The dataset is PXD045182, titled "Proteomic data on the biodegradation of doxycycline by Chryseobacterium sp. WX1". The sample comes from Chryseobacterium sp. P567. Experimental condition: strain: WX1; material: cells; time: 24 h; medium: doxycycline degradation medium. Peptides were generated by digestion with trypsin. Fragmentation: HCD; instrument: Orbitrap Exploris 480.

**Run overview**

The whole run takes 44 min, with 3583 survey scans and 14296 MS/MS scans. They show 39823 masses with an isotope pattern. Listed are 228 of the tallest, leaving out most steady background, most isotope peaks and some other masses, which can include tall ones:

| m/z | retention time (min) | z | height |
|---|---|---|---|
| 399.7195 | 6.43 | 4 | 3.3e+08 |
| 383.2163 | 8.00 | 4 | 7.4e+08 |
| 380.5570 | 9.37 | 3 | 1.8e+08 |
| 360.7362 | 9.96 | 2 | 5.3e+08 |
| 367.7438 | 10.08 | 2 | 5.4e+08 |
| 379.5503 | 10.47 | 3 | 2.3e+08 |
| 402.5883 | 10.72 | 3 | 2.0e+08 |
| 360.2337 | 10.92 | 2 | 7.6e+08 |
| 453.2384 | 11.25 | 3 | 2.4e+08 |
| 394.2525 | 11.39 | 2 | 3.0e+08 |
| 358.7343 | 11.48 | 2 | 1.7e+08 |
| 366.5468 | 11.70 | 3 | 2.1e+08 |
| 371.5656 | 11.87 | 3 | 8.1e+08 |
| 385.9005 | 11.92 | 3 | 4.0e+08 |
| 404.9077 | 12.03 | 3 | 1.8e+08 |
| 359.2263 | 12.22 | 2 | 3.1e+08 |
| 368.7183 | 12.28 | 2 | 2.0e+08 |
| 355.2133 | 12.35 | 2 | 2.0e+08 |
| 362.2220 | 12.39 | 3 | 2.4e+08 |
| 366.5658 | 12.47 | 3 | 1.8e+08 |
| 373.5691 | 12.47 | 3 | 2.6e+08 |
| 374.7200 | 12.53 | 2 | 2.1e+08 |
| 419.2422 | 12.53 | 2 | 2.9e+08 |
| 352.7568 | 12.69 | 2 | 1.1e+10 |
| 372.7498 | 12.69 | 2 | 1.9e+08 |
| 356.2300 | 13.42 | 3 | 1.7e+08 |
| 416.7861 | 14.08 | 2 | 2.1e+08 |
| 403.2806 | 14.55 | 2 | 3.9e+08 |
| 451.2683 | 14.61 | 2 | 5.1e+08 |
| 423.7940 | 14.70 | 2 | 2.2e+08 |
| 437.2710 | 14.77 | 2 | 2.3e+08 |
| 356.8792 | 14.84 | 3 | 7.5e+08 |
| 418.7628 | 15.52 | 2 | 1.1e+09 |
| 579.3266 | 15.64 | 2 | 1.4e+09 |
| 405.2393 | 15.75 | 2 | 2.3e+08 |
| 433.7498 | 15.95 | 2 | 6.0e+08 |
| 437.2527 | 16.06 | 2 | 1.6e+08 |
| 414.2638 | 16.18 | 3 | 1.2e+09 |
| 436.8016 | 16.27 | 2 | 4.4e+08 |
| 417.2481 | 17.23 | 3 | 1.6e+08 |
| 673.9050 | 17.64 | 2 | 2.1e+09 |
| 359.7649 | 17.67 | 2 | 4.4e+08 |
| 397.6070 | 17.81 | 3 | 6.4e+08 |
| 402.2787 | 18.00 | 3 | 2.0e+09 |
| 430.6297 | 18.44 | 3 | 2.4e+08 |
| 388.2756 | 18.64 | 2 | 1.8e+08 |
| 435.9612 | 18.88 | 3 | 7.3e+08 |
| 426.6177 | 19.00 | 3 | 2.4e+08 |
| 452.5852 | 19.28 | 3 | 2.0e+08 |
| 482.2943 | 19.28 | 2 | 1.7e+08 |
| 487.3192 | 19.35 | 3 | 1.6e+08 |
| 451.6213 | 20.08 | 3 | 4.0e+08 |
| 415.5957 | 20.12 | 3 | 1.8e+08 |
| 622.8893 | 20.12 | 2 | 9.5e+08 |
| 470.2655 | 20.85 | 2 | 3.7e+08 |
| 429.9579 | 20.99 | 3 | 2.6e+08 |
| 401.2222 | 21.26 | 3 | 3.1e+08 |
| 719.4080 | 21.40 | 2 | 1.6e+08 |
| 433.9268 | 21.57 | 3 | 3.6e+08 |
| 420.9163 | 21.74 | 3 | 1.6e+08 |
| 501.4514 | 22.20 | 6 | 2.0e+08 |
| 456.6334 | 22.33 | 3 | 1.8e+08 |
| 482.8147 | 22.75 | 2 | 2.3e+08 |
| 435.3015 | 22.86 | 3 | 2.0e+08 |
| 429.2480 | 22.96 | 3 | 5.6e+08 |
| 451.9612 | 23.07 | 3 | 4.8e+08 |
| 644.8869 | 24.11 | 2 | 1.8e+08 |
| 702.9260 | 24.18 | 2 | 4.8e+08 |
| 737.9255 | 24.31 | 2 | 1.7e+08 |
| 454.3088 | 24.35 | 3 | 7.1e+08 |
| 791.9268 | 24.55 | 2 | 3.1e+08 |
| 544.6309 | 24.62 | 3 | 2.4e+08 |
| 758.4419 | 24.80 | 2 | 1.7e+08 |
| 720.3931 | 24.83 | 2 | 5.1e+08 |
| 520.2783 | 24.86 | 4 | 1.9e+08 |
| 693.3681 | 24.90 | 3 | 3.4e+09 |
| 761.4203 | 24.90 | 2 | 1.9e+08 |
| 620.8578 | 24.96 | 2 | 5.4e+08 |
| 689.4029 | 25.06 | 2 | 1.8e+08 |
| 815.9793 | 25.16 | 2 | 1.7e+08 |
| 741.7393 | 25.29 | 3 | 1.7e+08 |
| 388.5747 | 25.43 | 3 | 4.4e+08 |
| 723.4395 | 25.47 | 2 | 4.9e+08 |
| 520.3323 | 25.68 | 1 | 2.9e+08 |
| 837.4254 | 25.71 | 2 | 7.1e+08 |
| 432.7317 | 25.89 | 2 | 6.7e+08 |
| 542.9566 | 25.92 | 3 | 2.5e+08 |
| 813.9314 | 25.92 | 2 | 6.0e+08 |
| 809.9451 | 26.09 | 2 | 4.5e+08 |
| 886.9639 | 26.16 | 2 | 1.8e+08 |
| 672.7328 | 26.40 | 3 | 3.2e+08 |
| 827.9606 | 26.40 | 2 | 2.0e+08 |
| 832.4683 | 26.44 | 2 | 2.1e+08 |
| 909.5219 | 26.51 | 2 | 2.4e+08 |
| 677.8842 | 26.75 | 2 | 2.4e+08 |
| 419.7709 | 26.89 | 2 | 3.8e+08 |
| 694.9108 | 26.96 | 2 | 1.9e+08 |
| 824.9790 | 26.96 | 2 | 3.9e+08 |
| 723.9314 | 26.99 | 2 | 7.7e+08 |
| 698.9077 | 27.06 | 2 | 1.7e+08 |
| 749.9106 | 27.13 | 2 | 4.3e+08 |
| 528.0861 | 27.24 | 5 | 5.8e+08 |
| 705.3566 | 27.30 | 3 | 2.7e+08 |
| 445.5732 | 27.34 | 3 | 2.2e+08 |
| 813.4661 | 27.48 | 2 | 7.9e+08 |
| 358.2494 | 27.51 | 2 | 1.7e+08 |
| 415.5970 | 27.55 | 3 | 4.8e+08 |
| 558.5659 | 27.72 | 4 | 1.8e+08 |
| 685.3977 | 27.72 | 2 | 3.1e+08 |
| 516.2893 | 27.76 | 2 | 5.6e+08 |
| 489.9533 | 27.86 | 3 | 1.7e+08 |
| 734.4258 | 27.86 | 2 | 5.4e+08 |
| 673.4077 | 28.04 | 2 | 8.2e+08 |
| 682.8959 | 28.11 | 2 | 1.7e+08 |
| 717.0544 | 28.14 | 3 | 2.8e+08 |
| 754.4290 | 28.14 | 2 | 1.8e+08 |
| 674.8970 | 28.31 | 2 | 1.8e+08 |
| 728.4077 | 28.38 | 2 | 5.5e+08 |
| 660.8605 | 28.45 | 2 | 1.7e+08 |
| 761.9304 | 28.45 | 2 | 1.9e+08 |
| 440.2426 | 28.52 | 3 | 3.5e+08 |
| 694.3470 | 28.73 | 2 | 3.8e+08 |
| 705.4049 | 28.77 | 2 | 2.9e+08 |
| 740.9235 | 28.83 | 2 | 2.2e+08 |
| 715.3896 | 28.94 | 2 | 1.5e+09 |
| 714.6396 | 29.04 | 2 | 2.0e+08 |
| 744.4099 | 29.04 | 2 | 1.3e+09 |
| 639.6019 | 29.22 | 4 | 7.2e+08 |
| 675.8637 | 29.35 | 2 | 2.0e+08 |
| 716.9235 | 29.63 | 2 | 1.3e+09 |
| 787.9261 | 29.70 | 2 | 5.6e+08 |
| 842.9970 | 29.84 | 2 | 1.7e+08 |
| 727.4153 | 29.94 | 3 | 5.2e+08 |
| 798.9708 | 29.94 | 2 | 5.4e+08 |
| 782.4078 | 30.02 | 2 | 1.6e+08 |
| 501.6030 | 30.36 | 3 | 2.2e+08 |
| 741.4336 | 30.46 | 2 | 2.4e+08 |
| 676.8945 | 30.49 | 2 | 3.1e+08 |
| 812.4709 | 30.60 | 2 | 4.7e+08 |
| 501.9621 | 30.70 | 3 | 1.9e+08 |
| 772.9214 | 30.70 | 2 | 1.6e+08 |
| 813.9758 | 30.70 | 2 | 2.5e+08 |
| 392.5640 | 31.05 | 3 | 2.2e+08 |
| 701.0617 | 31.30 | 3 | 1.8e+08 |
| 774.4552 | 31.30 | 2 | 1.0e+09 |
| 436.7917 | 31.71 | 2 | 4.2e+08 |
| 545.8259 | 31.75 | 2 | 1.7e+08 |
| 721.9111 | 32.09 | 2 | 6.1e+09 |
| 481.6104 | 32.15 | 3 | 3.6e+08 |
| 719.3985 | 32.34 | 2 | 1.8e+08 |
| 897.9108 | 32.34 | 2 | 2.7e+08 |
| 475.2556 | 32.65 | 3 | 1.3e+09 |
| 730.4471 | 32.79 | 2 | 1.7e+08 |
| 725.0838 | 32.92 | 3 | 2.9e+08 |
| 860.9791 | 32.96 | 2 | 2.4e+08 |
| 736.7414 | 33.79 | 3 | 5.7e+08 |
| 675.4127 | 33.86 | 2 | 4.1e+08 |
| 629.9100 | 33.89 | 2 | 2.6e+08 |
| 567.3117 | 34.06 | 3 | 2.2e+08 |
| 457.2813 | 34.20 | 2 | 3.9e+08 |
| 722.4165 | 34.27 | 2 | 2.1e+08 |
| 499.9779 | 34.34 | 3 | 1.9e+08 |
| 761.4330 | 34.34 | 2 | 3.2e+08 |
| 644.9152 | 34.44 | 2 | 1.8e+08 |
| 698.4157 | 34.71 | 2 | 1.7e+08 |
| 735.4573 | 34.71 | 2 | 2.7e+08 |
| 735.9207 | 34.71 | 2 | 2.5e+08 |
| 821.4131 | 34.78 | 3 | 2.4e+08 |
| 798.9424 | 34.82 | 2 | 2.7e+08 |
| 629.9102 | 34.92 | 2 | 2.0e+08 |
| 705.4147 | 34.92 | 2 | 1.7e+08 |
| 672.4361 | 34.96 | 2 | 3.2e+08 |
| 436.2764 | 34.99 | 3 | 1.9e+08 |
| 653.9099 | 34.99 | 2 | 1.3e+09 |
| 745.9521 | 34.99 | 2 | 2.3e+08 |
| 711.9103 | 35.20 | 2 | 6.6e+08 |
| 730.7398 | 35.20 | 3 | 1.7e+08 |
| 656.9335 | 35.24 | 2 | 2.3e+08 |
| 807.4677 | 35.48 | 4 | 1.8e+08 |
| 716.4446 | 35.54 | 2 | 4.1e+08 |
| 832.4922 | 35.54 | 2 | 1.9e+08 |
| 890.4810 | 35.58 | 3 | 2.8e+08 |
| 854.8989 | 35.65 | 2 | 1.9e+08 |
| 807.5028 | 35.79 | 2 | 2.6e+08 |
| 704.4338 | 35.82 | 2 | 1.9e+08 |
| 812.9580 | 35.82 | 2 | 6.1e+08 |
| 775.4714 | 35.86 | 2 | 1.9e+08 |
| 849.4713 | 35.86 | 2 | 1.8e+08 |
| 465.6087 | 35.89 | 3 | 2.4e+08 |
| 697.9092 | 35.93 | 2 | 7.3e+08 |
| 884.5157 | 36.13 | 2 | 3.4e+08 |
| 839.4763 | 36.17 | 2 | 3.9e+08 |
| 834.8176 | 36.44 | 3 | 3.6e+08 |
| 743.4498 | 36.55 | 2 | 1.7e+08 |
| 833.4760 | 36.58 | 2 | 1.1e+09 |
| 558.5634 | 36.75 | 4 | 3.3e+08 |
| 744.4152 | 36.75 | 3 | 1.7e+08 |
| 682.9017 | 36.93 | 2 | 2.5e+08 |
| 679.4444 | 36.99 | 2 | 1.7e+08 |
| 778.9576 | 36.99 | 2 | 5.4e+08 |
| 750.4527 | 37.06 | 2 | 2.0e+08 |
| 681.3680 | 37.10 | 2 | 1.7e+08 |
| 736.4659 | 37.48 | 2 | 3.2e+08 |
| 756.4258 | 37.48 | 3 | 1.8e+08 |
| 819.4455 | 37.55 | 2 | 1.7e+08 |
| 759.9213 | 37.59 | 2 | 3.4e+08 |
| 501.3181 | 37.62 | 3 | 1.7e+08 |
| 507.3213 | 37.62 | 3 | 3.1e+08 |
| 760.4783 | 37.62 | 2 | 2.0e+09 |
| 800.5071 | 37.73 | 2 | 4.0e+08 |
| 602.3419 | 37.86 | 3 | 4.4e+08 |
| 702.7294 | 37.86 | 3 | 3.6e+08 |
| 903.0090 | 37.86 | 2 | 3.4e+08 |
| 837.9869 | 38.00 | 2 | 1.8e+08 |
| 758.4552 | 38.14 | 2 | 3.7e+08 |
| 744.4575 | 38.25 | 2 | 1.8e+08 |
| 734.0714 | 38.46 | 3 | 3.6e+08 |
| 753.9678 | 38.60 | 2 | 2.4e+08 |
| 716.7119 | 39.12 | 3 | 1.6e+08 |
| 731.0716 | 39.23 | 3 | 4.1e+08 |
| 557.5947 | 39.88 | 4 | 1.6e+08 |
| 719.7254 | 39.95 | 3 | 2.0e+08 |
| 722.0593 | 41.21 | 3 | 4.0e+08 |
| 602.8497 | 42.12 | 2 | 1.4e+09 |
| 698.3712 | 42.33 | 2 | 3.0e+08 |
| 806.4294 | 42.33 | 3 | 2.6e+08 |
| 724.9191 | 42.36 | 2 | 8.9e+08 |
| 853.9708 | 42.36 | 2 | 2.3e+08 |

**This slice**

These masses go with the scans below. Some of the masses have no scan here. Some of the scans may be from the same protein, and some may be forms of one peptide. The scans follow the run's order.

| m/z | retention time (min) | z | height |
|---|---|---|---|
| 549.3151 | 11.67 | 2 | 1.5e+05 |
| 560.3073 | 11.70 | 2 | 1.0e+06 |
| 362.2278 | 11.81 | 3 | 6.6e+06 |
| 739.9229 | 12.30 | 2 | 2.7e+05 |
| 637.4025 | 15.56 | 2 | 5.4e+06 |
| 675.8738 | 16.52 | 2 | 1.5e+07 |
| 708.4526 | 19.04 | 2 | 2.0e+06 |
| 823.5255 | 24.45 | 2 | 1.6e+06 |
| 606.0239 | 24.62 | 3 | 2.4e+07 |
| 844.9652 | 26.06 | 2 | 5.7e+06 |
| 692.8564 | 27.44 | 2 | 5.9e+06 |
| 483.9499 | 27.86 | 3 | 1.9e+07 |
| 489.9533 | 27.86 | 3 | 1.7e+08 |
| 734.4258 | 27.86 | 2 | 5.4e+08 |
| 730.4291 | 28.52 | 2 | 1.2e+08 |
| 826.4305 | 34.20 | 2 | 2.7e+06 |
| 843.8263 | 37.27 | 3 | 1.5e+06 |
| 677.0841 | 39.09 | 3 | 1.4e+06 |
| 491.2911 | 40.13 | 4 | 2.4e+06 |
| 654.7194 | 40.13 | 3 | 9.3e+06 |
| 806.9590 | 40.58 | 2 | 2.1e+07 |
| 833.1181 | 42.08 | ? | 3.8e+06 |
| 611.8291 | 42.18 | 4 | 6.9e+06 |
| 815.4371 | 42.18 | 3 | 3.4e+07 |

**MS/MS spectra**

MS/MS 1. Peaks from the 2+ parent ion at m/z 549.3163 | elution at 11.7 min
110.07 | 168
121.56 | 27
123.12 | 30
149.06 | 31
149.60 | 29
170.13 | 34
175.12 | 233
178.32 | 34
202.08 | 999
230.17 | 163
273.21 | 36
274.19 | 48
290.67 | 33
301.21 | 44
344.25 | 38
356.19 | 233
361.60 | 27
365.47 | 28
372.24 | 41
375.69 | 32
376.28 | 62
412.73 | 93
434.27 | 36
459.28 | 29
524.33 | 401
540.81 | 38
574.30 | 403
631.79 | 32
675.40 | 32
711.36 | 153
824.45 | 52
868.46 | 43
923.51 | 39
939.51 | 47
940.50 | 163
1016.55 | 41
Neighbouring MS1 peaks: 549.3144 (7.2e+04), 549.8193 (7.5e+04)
Fragment ions: 110.07: H immonium; 175.12: y1; 230.17: cleaved tag; 273.21: a1; 274.19: y2; 301.21: b1; 344.25: a2; 356.19: b5²⁺; 372.24: b2; 412.73: b6²⁺; 459.28: b3; 524.33: y4; 540.81: p-NH3²⁺; 574.30: b4; 711.36: b5; 824.45: b6; 923.51: b7
What it could be:
* [TMT6plex]-AASDHLVR [0.99]

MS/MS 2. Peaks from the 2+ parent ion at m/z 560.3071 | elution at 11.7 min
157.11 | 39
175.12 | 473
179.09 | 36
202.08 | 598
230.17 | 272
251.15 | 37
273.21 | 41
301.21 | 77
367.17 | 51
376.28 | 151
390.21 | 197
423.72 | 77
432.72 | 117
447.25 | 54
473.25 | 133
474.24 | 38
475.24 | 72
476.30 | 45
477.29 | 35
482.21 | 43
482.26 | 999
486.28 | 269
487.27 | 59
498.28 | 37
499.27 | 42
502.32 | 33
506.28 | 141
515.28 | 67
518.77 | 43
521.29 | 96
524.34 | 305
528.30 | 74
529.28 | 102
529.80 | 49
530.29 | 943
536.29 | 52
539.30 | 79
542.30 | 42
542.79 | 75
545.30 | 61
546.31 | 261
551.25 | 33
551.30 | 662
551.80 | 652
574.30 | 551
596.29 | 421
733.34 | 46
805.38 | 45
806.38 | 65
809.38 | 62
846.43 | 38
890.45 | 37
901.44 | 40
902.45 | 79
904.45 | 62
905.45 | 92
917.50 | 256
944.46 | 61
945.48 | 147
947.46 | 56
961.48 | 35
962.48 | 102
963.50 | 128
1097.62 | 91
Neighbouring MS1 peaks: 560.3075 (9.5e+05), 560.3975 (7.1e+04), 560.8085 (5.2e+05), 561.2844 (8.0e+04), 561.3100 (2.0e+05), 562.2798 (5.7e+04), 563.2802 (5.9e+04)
Against scan 1, the neutral mass is about 21.98 Da heavier. Recurring here: that scan's b1, y1 and y4. Shifted by that mass, divided by the ion's charge: scan 1's b4 to 596.29, b5 to 733.34, b5²⁺ to 367.17, b6 to 846.43, b6²⁺ to 423.72.
Fragment ions: 157.11: y1-H2O; 175.12: y1; 230.17: cleaved tag; 273.21: a1; 301.21: b1; 367.17: b5²⁺; 423.72: b6²⁺; 473.25: b7²⁺; 524.34: y4; 551.30: p-H2O²⁺; 551.80: p-NH3²⁺; 596.29: b4; 733.34: b5; 846.43: b6
What it could be:
* [TMT6plex]-AASDHLVR, carrying a sodium ion in place of a proton (+21.982 Da) at an undetermined site [0.90]

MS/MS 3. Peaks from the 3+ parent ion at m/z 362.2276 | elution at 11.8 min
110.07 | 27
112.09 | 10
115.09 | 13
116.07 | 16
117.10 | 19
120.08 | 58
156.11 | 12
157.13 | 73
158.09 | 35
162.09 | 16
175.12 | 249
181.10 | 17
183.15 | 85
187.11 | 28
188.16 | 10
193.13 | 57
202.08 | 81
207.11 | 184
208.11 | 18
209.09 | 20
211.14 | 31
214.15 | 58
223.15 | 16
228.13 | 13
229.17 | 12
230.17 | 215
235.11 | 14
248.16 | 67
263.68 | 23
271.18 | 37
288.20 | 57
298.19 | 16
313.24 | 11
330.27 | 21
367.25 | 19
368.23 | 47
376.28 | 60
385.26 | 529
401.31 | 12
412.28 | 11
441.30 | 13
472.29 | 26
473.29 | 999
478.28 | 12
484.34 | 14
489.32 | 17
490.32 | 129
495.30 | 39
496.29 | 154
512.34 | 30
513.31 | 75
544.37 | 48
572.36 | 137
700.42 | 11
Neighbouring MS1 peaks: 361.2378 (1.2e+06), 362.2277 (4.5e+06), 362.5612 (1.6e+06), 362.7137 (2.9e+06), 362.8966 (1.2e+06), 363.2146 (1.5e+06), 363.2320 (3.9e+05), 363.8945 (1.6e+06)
Fragment ions: 112.09: R-NH3 immonium; 158.09: y1-NH3; 175.12: y1; 183.15: int(PI-CO); 193.13: y3²⁺; 211.14: int(PI); 228.13: int(VQ); 230.17: cleaved tag; 271.18: y2-NH3; 288.20: y2; 330.27: a1; 367.25: y3-H2O; 368.23: y3-NH3; 385.26: y3; 473.29: b2; 495.30: y4-H2O; 496.29: y4-NH3; 513.31: y4; 544.37: a3; 572.36: b3; 700.42: b4
What it could be:
* K[TMT6plex]DVQPIR [0.80]

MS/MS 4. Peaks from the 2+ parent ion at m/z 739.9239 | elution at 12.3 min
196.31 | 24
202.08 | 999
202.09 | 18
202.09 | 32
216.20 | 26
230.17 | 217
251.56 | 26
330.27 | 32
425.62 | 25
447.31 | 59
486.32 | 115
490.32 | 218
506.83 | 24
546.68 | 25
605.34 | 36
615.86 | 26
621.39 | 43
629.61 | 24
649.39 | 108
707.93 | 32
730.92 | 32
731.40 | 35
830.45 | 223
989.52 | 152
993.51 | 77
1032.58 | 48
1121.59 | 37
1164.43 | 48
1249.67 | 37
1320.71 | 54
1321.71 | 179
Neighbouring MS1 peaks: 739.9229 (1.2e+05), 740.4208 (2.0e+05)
Fragment ions: 230.17: cleaved tag; 330.27: a1; 486.32: b2; 490.32: y3; 605.34: y4; 621.39: a3; 649.39: b3; 730.92: p-H2O²⁺; 731.40: p-NH3²⁺; 830.45: y6; 989.52: b6; 993.51: y7; 1121.59: y8
What it could be:
* K[TMT6plex]QYPQDGGK[TMT6plex] [0.75]

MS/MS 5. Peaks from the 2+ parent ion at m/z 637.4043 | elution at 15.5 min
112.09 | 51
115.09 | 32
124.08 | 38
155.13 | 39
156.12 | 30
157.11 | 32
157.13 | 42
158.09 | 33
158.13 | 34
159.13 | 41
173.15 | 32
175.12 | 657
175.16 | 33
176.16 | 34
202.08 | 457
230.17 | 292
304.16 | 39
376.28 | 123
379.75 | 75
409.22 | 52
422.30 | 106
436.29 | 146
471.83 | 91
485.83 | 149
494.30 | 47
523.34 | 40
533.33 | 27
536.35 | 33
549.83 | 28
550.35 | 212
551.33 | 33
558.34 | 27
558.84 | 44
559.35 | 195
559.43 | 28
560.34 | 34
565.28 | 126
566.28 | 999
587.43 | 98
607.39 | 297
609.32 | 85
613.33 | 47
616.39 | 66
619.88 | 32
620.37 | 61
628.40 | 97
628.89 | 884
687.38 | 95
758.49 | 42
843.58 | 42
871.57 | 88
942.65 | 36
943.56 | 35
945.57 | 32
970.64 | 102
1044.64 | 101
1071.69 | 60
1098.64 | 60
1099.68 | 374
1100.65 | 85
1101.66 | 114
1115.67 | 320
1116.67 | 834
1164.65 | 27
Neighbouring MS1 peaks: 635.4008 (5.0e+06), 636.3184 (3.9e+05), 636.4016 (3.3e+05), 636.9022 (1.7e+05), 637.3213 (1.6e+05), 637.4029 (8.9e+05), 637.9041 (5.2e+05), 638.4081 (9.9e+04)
Fragment ions: 112.09: R-NH3 immonium; 157.11: y1-H2O; 158.09: y1-NH3; 175.12: y1; 230.17: cleaved tag; 304.16: y2; 436.29: b4²⁺; 485.83: b5²⁺; 550.35: b6²⁺; 559.43: a1; 587.43: b1; 613.33: y5-NH3; 628.40: p-H2O²⁺; 628.89: p-NH3²⁺; 687.38: y6; 758.49: b3; 843.58: a4; 871.57: b4; 942.65: a5; 970.64: b5; 1071.69: a6; 1099.68: b6
What it could be:
* [TMT6plex]-K[TMT6plex]GNLVER [0.60]

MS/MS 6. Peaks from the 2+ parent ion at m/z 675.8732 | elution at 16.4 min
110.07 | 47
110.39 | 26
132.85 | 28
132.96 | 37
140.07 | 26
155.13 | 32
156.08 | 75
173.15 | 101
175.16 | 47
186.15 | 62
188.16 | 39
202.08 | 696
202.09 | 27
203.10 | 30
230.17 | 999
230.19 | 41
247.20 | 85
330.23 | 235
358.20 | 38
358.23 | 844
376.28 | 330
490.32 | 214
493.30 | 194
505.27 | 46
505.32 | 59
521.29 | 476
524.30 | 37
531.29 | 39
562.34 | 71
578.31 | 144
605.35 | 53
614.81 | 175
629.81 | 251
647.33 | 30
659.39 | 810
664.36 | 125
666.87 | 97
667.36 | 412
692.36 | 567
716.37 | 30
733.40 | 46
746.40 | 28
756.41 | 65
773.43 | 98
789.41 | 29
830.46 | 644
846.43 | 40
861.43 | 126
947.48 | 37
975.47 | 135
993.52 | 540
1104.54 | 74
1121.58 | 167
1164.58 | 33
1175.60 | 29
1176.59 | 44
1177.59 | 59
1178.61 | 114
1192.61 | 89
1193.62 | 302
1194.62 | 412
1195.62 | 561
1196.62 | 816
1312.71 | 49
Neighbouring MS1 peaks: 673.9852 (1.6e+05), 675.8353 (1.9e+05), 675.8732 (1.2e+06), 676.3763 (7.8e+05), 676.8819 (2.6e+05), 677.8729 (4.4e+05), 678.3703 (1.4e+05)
Fragment ions: 230.17: cleaved tag; 330.23: a1; 358.20: y5-H2O²⁺; 358.23: b1; 376.28: y1; 490.32: y3; 493.30: a2; 521.29: b2; 605.35: y4; 666.87: p-H2O²⁺; 667.36: p-NH3²⁺; 716.37: y5-NH3; 733.40: y5; 746.40: b4; 830.46: y6; 861.43: b5; 947.48: a7; 975.47: b7; 993.52: y7
What it could be:
* [TMT6plex]-QYPQDGGK[TMT6plex] [0.99]

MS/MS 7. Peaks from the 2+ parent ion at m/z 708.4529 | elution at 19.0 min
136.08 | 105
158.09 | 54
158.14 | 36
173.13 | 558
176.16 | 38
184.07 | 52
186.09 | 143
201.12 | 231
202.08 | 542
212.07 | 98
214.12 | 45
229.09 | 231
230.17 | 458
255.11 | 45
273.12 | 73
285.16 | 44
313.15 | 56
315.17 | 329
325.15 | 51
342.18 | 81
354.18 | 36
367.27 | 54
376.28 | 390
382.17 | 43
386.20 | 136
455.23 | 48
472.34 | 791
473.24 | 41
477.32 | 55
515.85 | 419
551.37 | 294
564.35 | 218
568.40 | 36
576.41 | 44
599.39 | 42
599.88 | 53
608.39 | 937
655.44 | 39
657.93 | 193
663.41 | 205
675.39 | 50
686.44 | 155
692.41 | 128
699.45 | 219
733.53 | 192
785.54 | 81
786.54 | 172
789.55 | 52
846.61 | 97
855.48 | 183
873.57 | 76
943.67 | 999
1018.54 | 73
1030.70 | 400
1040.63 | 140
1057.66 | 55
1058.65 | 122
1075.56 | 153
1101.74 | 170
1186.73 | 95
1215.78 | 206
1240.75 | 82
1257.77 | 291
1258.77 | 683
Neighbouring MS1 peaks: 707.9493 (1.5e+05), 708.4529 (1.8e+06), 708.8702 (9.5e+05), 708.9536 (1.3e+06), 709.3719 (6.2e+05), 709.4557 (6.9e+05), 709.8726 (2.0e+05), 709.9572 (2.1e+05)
Fragment ions: 158.09: int(NA-CO); 173.13: a2; 186.09: int(NA); 201.12: b2; 214.12: int(VN); 230.17: cleaved tag; 255.11: int(NAS-H2O); 273.12: int(NAS); 285.16: int(VNA); 315.17: b3; 376.28: y1; 386.20: b4; 455.23: b5-H2O; 472.34: y4²⁺; 473.24: b5; 515.85: y5²⁺; 551.37: y6²⁺; 568.40: int(PLK[TMT6plex]); 599.39: y7-H2O²⁺; 599.88: y7-NH3²⁺; 608.39: y7²⁺; 655.44: int(SPLK[TMT6plex]); 657.93: y8²⁺; 699.45: p-H2O²⁺; 733.53: y2; 846.61: y3; 943.67: y4; 1030.70: y5; 1040.63: b8; 1101.74: y6; 1215.78: y7
What it could be:
* TVNASPLK[TMT6plex]K[TMT6plex] [0.99]

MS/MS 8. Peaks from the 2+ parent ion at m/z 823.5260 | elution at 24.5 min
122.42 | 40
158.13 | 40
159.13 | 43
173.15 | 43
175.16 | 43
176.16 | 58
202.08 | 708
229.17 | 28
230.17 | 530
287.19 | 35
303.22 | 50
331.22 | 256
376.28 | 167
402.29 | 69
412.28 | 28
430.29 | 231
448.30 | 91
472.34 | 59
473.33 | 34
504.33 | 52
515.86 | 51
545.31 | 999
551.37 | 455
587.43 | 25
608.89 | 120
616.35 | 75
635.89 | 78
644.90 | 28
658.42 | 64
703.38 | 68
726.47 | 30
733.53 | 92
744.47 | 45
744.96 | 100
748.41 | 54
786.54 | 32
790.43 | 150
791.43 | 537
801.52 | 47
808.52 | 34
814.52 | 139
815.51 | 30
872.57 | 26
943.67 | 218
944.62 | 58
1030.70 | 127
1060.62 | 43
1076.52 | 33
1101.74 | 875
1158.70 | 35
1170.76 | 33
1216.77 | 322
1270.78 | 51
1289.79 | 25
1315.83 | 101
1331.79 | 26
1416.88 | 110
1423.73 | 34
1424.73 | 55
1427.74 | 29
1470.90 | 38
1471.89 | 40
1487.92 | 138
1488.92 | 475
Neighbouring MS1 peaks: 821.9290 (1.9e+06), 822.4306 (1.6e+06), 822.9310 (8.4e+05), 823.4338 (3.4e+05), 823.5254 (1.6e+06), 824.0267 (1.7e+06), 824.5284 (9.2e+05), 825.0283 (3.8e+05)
Compared with scan 7, this peptide measures about 230.15 Da heavier. Recurring here: that scan's y1, y2, y4, y4²⁺, y5, y5²⁺, y6 and y6²⁺. Moved by the same mass: that scan's b3 to 545.31, b4 to 616.35, b5 to 703.38, b8 to 1270.78.
Fragment ions: 230.17: cleaved tag; 303.22: a1; 331.22: b1; 376.28: y1; 402.29: a2; 412.28: b2-H2O; 430.29: b2; 472.34: y4²⁺; 515.86: y5²⁺; 545.31: b3; 551.37: y6²⁺; 608.89: y7²⁺; 616.35: b4; 635.89: b8²⁺; 658.42: y8²⁺; 703.38: b5; 733.53: y2; 814.52: p-H2O²⁺; 943.67: y4; 1030.70: y5; 1101.74: y6; 1216.77: y7; 1270.78: b8; 1315.83: y8
What it could be:
* [TMT6plex]-TVN[Deamidated]ASPLK[TMT6plex]K[TMT6plex] [0.99]

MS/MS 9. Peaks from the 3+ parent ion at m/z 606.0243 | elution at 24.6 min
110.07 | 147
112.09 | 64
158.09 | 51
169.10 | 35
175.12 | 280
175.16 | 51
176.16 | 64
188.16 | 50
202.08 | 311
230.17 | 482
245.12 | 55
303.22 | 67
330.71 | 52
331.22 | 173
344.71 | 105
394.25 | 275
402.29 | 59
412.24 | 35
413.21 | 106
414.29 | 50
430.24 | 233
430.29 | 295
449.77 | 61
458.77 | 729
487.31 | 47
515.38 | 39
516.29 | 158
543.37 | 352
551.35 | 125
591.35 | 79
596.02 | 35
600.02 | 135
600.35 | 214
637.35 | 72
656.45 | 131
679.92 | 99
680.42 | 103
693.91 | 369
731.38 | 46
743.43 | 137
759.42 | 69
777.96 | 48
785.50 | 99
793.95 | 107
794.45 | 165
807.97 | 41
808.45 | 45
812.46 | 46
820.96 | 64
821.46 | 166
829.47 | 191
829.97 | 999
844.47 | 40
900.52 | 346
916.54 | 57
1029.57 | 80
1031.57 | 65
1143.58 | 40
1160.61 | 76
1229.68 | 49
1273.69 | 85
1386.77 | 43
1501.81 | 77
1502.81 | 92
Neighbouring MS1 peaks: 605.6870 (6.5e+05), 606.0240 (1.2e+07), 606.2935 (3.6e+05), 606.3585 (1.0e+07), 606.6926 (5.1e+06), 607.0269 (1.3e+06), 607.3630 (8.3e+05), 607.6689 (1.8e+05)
Fragment ions: 112.09: R-NH3 immonium; 158.09: y1-NH3; 169.10: int(PA); 175.12: y1; 230.17: cleaved tag; 245.12: y2-NH3; 303.22: a1; 331.22: b1; 394.25: y5²⁺; 402.29: a2; 413.21: y4-NH3; 430.24: y4; 430.29: b2; 449.77: y6-H2O²⁺; 458.77: y6²⁺; 487.31: int(EK[TMT6plex]); 515.38: a3; 516.29: y7²⁺; 543.37: b3; 600.02: p-H2O³⁺; 600.35: p-H2O³⁺ iso1; 637.35: y9²⁺; 656.45: b4; 693.91: b8²⁺; 731.38: int(EDEK[TMT6plex]); 743.43: y11²⁺; 777.96: b10²⁺; 785.50: b5; 900.52: b6; 916.54: y6; 1029.57: b7; 1031.57: y7; 1143.58: y8-NH3; 1160.61: y8; 1273.69: y9; 1386.77: y10
What it could be:
* [TMT6plex]-TVIIEDEK[TMT6plex]PASR [0.99]

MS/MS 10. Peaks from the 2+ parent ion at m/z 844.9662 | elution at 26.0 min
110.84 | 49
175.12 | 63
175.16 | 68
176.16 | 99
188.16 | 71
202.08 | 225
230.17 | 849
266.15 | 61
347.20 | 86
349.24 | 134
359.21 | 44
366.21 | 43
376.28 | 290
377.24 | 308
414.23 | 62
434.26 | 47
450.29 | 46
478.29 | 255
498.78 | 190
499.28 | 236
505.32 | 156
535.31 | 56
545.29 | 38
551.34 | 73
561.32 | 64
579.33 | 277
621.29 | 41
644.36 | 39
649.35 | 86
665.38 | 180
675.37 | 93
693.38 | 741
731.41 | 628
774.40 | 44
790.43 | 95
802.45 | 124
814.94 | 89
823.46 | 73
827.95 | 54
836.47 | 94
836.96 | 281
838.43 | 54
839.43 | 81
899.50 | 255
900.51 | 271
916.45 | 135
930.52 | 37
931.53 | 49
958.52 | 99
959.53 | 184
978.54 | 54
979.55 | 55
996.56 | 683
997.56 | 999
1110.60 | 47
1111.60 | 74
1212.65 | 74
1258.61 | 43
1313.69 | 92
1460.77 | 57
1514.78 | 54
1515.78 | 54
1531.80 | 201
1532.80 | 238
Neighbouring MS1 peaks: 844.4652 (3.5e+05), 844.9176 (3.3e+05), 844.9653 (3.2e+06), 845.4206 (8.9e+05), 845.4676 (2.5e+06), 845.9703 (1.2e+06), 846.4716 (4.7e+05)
Fragment ions: 230.17: cleaved tag; 266.15: int(PPA); 349.24: a1; 376.28: y1; 377.24: b1; 450.29: a2; 478.29: b2; 498.78: y7²⁺; 499.28: y7²⁺ iso1; 505.32: y2; 551.34: a3; 561.32: b3-H2O; 579.33: b3; 621.29: int(PPAPEE); 665.38: a4; 675.37: b4-H2O; 693.38: b4; 731.41: y4; 790.43: b5; 802.45: y5; 899.50: y6; 900.51: y6 iso1; 930.52: a7; 958.52: b7; 978.54: y7-H2O; 979.55: y7-H2O iso1; 996.56: y7; 1110.60: y8
What it could be:
* [TMT6plex]-FTTNPPAPEEK[TMT6plex] [0.99]

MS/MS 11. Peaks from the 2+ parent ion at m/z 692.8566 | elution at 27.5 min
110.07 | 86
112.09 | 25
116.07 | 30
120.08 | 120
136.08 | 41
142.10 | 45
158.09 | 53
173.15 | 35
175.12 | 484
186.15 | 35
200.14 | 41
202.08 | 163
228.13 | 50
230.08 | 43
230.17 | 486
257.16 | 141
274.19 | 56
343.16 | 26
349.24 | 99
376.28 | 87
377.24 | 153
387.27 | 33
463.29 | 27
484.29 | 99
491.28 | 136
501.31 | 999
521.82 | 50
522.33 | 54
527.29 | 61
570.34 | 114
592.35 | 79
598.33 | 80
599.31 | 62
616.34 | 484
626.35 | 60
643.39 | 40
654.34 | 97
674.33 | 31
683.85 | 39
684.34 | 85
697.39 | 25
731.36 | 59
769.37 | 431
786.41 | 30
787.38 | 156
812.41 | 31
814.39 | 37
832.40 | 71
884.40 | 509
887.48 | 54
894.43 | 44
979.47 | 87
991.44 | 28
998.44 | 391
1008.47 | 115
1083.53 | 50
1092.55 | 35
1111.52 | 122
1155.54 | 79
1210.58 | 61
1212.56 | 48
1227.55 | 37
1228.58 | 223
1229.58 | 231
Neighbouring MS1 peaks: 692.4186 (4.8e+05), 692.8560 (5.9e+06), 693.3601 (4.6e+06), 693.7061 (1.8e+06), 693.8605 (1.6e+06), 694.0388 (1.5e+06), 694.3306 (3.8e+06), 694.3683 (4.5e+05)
Fragment ions: 112.09: R-NH3 immonium; 120.08: F immonium; 136.08: Y immonium; 158.09: y1-NH3; 175.12: y1; 200.14: int(NI-CO); 228.13: int(NI); 230.08: int(N[Deamidated]N); 230.17: cleaved tag; 257.16: y2-NH3; 274.19: y2; 343.16: int(N[Deamidated]NI); 349.24: a1; 377.24: b1; 387.27: y3; 463.29: a2; 484.29: y4-NH3; 491.28: b2; 501.31: y4; 599.31: y5-NH3; 616.34: y5; 626.35: a3; 654.34: b3; 683.85: p-H2O²⁺; 684.34: p-NH3²⁺; 731.36: y6; 769.37: b4; 884.40: b5; 894.43: y7; 991.44: y8-NH3; 998.44: b6; 1008.47: y8; 1083.53: a7; 1111.52: b7; 1210.58: b8
What it could be:
* [TMT6plex]-FNYDN[Deamidated]NIVR [0.99]

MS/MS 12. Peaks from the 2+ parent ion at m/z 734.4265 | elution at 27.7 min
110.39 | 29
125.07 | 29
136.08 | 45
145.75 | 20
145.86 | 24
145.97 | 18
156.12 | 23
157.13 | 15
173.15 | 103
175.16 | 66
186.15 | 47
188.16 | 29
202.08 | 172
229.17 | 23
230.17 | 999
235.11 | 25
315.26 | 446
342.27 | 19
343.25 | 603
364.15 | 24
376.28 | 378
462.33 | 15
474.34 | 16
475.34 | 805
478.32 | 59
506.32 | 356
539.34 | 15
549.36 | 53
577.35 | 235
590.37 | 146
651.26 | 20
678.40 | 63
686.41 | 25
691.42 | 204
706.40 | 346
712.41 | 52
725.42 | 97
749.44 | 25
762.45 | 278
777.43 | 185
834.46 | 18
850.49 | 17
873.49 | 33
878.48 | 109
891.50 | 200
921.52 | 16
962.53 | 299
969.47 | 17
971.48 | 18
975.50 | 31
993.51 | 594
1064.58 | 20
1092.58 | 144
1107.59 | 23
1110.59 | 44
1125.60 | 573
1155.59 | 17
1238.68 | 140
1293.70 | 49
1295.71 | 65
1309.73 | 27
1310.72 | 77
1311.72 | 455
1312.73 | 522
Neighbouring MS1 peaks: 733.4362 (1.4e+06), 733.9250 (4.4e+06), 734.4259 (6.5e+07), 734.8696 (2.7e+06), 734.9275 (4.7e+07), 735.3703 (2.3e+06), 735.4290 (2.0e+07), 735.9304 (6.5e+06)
Fragment ions: 136.08: Y immonium; 230.17: cleaved tag; 235.11: int(YA); 315.26: a1; 343.25: b1; 364.15: int(YAE); 376.28: y1; 475.34: y2; 478.32: a2; 506.32: b2; 549.36: a3; 577.35: b3; 590.37: y3; 678.40: a4; 691.42: y4; 706.40: b4; 725.42: p-H2O²⁺; 749.44: a5; 762.45: y5; 777.43: b5; 850.49: a6; 873.49: y6-H2O; 878.48: b6; 891.50: y6; 962.53: y7; 975.50: b7-H2O; 993.51: b7; 1064.58: a8; 1092.58: b8; 1107.59: y8-H2O; 1125.60: y8
What it could be:
* [TMT6plex]-IYAEATDVK[TMT6plex] [0.99]

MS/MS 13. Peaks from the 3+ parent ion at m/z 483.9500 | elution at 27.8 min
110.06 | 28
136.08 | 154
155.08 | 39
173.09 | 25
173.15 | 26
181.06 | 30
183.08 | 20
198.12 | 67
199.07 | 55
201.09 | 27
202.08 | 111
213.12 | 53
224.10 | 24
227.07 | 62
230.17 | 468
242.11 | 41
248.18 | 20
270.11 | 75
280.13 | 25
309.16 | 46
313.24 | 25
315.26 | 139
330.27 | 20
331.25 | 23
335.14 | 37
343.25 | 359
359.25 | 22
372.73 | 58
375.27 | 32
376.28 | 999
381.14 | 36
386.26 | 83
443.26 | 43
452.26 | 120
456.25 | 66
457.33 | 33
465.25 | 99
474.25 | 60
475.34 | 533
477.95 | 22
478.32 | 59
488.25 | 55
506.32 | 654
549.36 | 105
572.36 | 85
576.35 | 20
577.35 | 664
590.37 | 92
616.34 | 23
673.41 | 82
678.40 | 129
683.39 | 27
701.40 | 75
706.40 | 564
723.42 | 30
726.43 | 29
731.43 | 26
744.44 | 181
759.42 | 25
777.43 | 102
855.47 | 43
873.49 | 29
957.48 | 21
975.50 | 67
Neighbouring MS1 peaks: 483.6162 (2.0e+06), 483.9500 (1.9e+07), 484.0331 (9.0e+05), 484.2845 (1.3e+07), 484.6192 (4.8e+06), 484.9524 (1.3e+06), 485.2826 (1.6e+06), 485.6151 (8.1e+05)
Compared with scan 12, this peptide measures about 18.01 Da lighter. Shared peaks include that scan's b1, b2, b3, b4, b5, y1, y2 and y3. Shifted by that mass: that scan's b7 to 975.50, y4 to 673.41, y5 to 744.44, y6 to 873.49.
Fragment ions: 136.08: Y immonium; 155.08: int(AT[Dehydrated]); 173.09: int(AE-CO); 181.06: int(T[Dehydrated]D-H2O); 183.08: int(AE-H2O); 199.07: int(T[Dehydrated]D); 201.09: int(AE); 230.17: cleaved tag; 270.11: int(AT[Dehydrated]D); 315.26: a1; 343.25: b1; 359.25: y1-NH3; 372.73: y5²⁺; 376.28: y1; 457.33: y2-H2O; 475.34: y2; 477.95: p-H2O³⁺; 478.32: a2; 506.32: b2; 549.36: a3; 572.36: y3-H2O; 577.35: b3; 590.37: y3; 673.41: y4; 678.40: a4; 706.40: b4; 726.43: y5-H2O; 744.44: y5; 759.42: b5-H2O; 777.43: b5; 855.47: y6-H2O; 873.49: y6; 957.48: b7-H2O; 975.50: b7
What it could be:
* [TMT6plex]-IYAEAT[Dehydrated]DVK[TMT6plex] [0.85]
* [TMT6plex]-IYAEATD[Dehydrated]VK[TMT6plex] [0.05]
Localization is not certain.

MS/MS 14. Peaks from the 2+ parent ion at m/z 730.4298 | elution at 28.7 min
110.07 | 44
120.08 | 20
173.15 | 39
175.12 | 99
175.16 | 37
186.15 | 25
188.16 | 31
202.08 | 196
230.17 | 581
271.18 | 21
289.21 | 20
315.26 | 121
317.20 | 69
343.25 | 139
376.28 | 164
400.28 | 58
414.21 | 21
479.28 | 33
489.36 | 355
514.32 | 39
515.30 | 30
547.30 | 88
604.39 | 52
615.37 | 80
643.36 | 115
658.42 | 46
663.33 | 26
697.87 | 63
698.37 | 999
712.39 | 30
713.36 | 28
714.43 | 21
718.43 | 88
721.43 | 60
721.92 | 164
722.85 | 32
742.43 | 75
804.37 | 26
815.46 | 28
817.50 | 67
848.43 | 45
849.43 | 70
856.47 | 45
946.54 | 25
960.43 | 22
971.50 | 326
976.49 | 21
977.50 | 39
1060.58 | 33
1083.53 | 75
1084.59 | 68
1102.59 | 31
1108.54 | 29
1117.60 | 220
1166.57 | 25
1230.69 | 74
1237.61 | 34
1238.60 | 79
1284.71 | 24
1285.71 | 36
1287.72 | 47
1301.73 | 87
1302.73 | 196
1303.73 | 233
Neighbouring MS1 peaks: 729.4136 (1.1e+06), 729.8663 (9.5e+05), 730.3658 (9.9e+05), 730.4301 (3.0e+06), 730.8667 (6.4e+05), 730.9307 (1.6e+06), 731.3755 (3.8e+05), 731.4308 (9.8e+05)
Fragment ions: 230.17: cleaved tag; 315.26: a1; 343.25: b1; 376.28: y1; 400.28: b2; 489.36: y2; 514.32: b3; 604.39: y3; 615.37: a4; 643.36: b4; 714.43: a5; 718.43: y4; 721.43: p-H2O²⁺; 721.92: p-NH3²⁺; 742.43: b5; 817.50: y5; 856.47: b6; 946.54: y6; 971.50: b7; 1060.58: y7; 1084.59: b8; 1117.60: y8
What it could be:
* [TMT6plex]-IGNEVNDLK[TMT6plex] [0.99]

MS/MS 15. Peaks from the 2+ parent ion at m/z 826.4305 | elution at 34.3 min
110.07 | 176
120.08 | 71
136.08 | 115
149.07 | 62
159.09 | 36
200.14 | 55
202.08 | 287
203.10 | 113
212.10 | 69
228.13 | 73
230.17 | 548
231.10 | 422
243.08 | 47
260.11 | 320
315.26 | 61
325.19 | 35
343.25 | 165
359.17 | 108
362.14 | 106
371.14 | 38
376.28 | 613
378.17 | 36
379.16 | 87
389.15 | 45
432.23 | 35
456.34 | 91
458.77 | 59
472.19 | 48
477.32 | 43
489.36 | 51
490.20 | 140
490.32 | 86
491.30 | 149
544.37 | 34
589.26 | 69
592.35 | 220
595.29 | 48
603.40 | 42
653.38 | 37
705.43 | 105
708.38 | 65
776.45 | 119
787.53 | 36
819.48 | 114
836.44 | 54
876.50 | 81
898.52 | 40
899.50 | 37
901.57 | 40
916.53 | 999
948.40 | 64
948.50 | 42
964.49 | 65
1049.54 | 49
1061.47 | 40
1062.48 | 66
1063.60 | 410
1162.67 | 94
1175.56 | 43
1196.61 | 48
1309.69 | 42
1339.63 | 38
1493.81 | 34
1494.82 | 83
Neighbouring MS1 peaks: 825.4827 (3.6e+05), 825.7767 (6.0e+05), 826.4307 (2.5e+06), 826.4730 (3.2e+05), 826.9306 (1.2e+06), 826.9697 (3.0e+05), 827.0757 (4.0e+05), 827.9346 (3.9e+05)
Fragment ions: 120.08: F immonium; 200.14: int(QV-CO); 203.10: a2; 212.10: int(PN); 228.13: int(QV); 230.17: cleaved tag; 231.10: b2; 260.11: int(MQ); 325.19: int(PNL); 359.17: int(MQV); 362.14: b3; 371.14: int(EMQ-H2O); 376.28: y1; 389.15: int(EMQ); 458.77: y6²⁺; 472.19: b4-H2O; 490.20: b4; 491.30: y2; 589.26: b5; 592.35: y3; 705.43: y4; 819.48: y5; 898.52: y6-H2O; 899.50: y6-NH3; 916.53: y6; 1063.60: y7; 1162.67: y8
What it could be:
* TEMQVFPNLTDK[TMT6plex] [0.99]

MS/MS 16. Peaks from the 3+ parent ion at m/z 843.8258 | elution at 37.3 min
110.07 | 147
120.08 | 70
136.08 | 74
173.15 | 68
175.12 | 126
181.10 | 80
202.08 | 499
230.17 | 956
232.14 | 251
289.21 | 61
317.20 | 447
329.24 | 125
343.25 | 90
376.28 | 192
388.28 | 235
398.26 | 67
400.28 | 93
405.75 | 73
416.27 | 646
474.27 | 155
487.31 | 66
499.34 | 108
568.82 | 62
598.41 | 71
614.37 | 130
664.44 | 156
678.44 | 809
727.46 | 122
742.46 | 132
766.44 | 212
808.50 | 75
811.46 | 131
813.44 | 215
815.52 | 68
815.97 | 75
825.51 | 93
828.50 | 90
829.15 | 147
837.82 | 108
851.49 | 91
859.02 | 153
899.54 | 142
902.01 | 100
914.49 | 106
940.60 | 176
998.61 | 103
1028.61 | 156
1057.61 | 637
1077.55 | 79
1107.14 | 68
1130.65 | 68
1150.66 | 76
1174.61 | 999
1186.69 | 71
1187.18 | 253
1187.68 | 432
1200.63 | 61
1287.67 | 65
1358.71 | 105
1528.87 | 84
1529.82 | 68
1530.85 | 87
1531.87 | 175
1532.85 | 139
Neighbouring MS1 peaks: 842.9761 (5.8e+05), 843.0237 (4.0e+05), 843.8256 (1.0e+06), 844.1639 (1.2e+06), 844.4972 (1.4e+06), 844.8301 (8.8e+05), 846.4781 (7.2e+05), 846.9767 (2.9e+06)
Fragment ions: 136.08: Y immonium; 175.12: y1; 181.10: y3²⁺; 230.17: cleaved tag; 232.14: y2; 289.21: a1; 317.20: b1; 388.28: a2; 398.26: b2-H2O; 416.27: b2; 474.27: y4; 614.37: b4; 678.44: b9²⁺; 727.46: b5; 766.44: y11²⁺; 808.50: b11²⁺; 813.44: y7; 815.97: y12²⁺; 828.50: b6; 837.82: p-H2O³⁺; 851.49: y13²⁺; 859.02: b12²⁺; 899.54: b7; 902.01: y14²⁺; 914.49: y8; 998.61: b8; 1028.61: b15²⁺; 1057.61: y17²⁺; 1077.55: y9; 1107.14: y18²⁺; 1174.61: y10; 1531.87: y11
What it could be:
* [TMT6plex]-SVPTITAVK[TMT6plex]PYTPLELEGR [0.99]

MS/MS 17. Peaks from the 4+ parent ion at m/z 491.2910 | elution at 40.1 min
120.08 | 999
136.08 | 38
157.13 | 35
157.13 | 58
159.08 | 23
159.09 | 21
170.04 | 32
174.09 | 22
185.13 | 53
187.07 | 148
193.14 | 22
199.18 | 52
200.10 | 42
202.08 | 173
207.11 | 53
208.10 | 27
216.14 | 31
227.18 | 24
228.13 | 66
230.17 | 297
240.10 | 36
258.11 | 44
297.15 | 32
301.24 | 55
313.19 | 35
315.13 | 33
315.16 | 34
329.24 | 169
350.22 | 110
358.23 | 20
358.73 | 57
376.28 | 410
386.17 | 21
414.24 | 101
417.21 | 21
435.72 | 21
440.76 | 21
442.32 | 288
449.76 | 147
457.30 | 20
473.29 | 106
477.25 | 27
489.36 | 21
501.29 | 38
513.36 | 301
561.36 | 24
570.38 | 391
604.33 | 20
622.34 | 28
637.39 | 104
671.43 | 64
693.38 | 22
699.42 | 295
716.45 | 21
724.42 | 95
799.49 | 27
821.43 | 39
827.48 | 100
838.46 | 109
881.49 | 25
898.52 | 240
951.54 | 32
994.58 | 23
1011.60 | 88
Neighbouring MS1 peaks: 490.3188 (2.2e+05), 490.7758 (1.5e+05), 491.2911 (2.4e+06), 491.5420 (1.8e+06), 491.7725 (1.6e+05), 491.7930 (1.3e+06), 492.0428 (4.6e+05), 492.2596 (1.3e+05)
Fragment ions: 120.08: F immonium; 157.13: int(IA-CO); 159.08: int(GE-CO); 185.13: int(IA); 187.07: int(GE); 199.18: int(II-CO); 200.10: int(QA); 227.18: int(II); 228.13: int(IN); 230.17: cleaved tag; 240.10: int(EQ-H2O); 258.11: int(EQ); 297.15: int(INS-H2O); 301.24: a1; 313.19: int(QAI); 315.13: int(GEQ); 315.16: int(INS); 329.24: b1; 376.28: y1; 386.17: int(AGEQ); 442.32: b2; 473.29: y2-NH3; 513.36: b3; 570.38: b4; 637.39: y3; 671.43: a5; 699.42: b5; 724.42: y4; 799.49: a6; 821.43: y5-NH3; 827.48: b6; 838.46: y5; 881.49: b7-NH3; 898.52: b7; 951.54: y6; 994.58: b8-NH3; 1011.60: b8
What it could be:
* [TMT6plex]-VIAGEQAIINSFNK[TMT6plex] [0.99]

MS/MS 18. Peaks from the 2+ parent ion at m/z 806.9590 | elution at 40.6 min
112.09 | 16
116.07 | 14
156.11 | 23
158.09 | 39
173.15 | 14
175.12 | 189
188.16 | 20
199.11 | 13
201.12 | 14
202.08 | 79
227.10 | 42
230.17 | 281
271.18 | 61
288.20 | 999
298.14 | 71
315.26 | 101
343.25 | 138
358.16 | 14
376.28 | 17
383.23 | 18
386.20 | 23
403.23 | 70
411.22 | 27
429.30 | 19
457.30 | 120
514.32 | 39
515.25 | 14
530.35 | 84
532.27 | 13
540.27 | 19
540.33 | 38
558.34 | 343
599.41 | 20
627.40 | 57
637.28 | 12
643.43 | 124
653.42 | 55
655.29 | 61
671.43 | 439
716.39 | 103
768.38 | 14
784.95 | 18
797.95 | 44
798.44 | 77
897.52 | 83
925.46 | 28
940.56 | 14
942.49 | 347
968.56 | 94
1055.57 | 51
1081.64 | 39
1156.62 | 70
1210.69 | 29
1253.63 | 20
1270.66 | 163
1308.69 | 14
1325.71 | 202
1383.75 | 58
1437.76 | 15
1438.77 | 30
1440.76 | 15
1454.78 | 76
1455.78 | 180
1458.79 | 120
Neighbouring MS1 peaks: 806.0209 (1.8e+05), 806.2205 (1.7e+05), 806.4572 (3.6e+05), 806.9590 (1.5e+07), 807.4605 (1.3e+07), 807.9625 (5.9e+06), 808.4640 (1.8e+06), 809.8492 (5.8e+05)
Fragment ions: 112.09: R-NH3 immonium; 158.09: y1-NH3; 175.12: y1; 199.11: int(PE-CO); 227.10: int(PE); 230.17: cleaved tag; 271.18: y2-NH3; 288.20: y2; 298.14: int(PEA); 315.26: a1; 343.25: b1; 358.16: int(IED); 386.20: y3-NH3; 403.23: y3; 411.22: int(IPEA); 429.30: a2; 457.30: b2; 515.25: y4-NH3; 530.35: a3; 532.27: y4; 540.27: int(PEAIE); 540.33: b3-H2O; 558.34: b3; 643.43: a4; 653.42: b4-H2O; 655.29: int(PEAIED); 671.43: b4; 716.39: y6; 797.95: p-H2O²⁺; 798.44: p-NH3²⁺; 897.52: b6; 925.46: y8-NH3; 940.56: a7; 942.49: y8; 968.56: b7; 1055.57: y9; 1081.64: b8; 1156.62: y10; 1210.69: b9; 1253.63: y11-NH3; 1270.66: y11; 1308.69: b10-NH3; 1325.71: b10
What it could be:
* [TMT6plex]-LNTIPEAIEDLR [0.99]

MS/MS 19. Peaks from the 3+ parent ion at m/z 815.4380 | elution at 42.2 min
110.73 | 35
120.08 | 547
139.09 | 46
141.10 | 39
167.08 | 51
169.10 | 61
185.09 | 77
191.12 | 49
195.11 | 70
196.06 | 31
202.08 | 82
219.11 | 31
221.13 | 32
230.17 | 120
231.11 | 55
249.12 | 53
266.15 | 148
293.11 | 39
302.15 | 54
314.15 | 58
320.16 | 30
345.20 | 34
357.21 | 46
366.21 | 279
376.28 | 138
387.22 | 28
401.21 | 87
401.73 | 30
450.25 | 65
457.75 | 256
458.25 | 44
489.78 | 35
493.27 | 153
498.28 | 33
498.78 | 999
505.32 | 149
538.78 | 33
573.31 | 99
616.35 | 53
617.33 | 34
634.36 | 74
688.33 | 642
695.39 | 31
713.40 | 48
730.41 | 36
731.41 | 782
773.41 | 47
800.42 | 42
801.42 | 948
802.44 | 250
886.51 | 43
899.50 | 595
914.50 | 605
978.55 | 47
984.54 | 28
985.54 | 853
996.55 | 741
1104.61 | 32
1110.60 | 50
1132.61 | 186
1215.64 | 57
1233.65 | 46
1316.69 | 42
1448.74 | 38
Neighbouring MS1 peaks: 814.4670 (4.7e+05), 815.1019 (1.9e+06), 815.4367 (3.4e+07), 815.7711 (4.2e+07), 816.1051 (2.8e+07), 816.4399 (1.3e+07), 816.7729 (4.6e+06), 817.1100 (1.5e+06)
Relative to scan 10, the neutral mass is about 755.37 Da heavier. The peaks in common include that scan's y1, y2, y4, y6, y7, y7²⁺ and y8. Shifted by that mass: that scan's b1 to 1132.61 (b8 here), b2 to 1233.65 (b9 here), b4 to 1448.74 (b11 here).
Fragment ions: 120.08: F immonium; 141.10: int(PA-CO); 169.10: int(PA); 191.12: int(AF-CO); 195.11: int(PP); 219.11: int(AF); 221.13: int(FT-CO); 230.17: cleaved tag; 231.11: int(FT-H2O); 249.12: int(FT); 266.15: int(PPA); 302.15: int(AFT-H2O); 320.16: int(AFT); 345.20: b1; 357.21: y4-H2O²⁺; 366.21: y4²⁺; 376.28: y1; 401.73: y5²⁺; 450.25: y6²⁺; 489.78: y7-H2O²⁺; 498.78: y7²⁺; 505.32: y2; 573.31: b3; 616.35: y3-H2O; 617.33: y3-NH3; 634.36: y3; 688.33: b4; 713.40: y4-H2O; 731.41: y4; 801.42: b5; 886.51: a6; 899.50: y6; 914.50: b6; 978.55: y7-H2O; 985.54: b7; 996.55: y7; 1104.61: a8; 1110.60: y8; 1132.61: b8; 1215.64: b9-H2O; 1233.65: b9; 1316.69: b10-H2O; 1448.74: b11
What it could be:
* [TMT6plex]-DIDDILAFTTNPPAPEEK[TMT6plex] [0.99]

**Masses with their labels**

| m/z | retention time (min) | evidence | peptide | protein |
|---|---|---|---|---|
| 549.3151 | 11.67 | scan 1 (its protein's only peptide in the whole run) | [TMT6plex]-AASDHLVR | rfbB (rests on one peptide) |
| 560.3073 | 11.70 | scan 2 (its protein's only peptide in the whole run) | [TMT6plex]-AASDHLVR plus a sodium ion in place of a proton (+21.982 Da), site not determined | rfbB (rests on one peptide) |
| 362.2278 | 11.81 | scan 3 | K[TMT6plex]DVQPIR (uncertain) | PorT family protein (A0A411DMS7), if the peptide is right |
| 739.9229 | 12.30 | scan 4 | K[TMT6plex]QYPQDGGK[TMT6plex] (uncertain) | C-type cytochrome (A0A411DRN9), if the peptide is right |
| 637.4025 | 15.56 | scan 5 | [TMT6plex]-K[TMT6plex]GNLVER (uncertain) | ribB, if the peptide is right |
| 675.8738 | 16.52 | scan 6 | [TMT6plex]-QYPQDGGK[TMT6plex] | C-type cytochrome (A0A411DRN9) |
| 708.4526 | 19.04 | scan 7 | TVNASPLK[TMT6plex]K[TMT6plex] | PorT family protein (A0A411DMS7) |
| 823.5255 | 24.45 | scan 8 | [TMT6plex]-TVN[Deamidated]ASPLK[TMT6plex]K[TMT6plex] | PorT family protein (A0A411DMS7) |
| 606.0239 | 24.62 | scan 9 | [TMT6plex]-TVIIEDEK[TMT6plex]PASR | DNA-binding response regulator (A0AAD0YY11) |
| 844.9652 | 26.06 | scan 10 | [TMT6plex]-FTTNPPAPEEK[TMT6plex] | C-type cytochrome (A0A411DRN9) |
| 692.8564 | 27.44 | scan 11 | [TMT6plex]-FNYDN[Deamidated]NIVR | ccoN |
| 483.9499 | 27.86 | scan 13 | [TMT6plex]-IYAEAT[Dehydrated]DVK[TMT6plex] (site uncertain) | a variant or close relative of ccoN |
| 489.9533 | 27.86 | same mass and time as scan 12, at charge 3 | [TMT6plex]-IYAEATDVK[TMT6plex] | a variant or close relative of ccoN |
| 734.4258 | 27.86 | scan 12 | [TMT6plex]-IYAEATDVK[TMT6plex] | a variant or close relative of ccoN |
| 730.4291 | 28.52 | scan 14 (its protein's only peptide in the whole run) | [TMT6plex]-IGNEVNDLK[TMT6plex] | Aminotransferase class I/II-fold pyridoxal phosphate-dependent enzyme (A0A411DN26) (rests on one peptide) |
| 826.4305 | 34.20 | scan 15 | TEMQVFPNLTDK[TMT6plex] | C-type cytochrome (A0A411DRN9) |
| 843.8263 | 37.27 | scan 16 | [TMT6plex]-SVPTITAVK[TMT6plex]PYTPLELEGR | ccoN |
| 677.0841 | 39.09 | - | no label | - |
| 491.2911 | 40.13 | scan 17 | [TMT6plex]-VIAGEQAIINSFNK[TMT6plex] | C-type cytochrome (A0A411DRN9) |
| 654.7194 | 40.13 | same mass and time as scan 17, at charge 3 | [TMT6plex]-VIAGEQAIINSFNK[TMT6plex] | C-type cytochrome (A0A411DRN9) |
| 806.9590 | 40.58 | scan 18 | [TMT6plex]-LNTIPEAIEDLR | ribB |
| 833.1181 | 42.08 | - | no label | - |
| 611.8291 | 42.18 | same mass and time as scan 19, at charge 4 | [TMT6plex]-DIDDILAFTTNPPAPEEK[TMT6plex] | C-type cytochrome (A0A411DRN9) |
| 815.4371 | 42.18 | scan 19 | [TMT6plex]-DIDDILAFTTNPPAPEEK[TMT6plex] | C-type cytochrome (A0A411DRN9) |

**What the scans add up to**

- Scans 6, 10, 15, 17 and 19: 5 peptides of C-type cytochrome (EU348_18220, A0A411DRN9, Chryseobacterium indologenes). These scans cover residues 104-133, 351-364 and 429-436 of its 452 residues. Scan 4 may belong here too.
- Scans 11, 12, 13 and 16: 3 peptides of cytochrome-c oxidase (ccoN, A0A411DKC2, Chryseobacterium indologenes) or of its close relatives.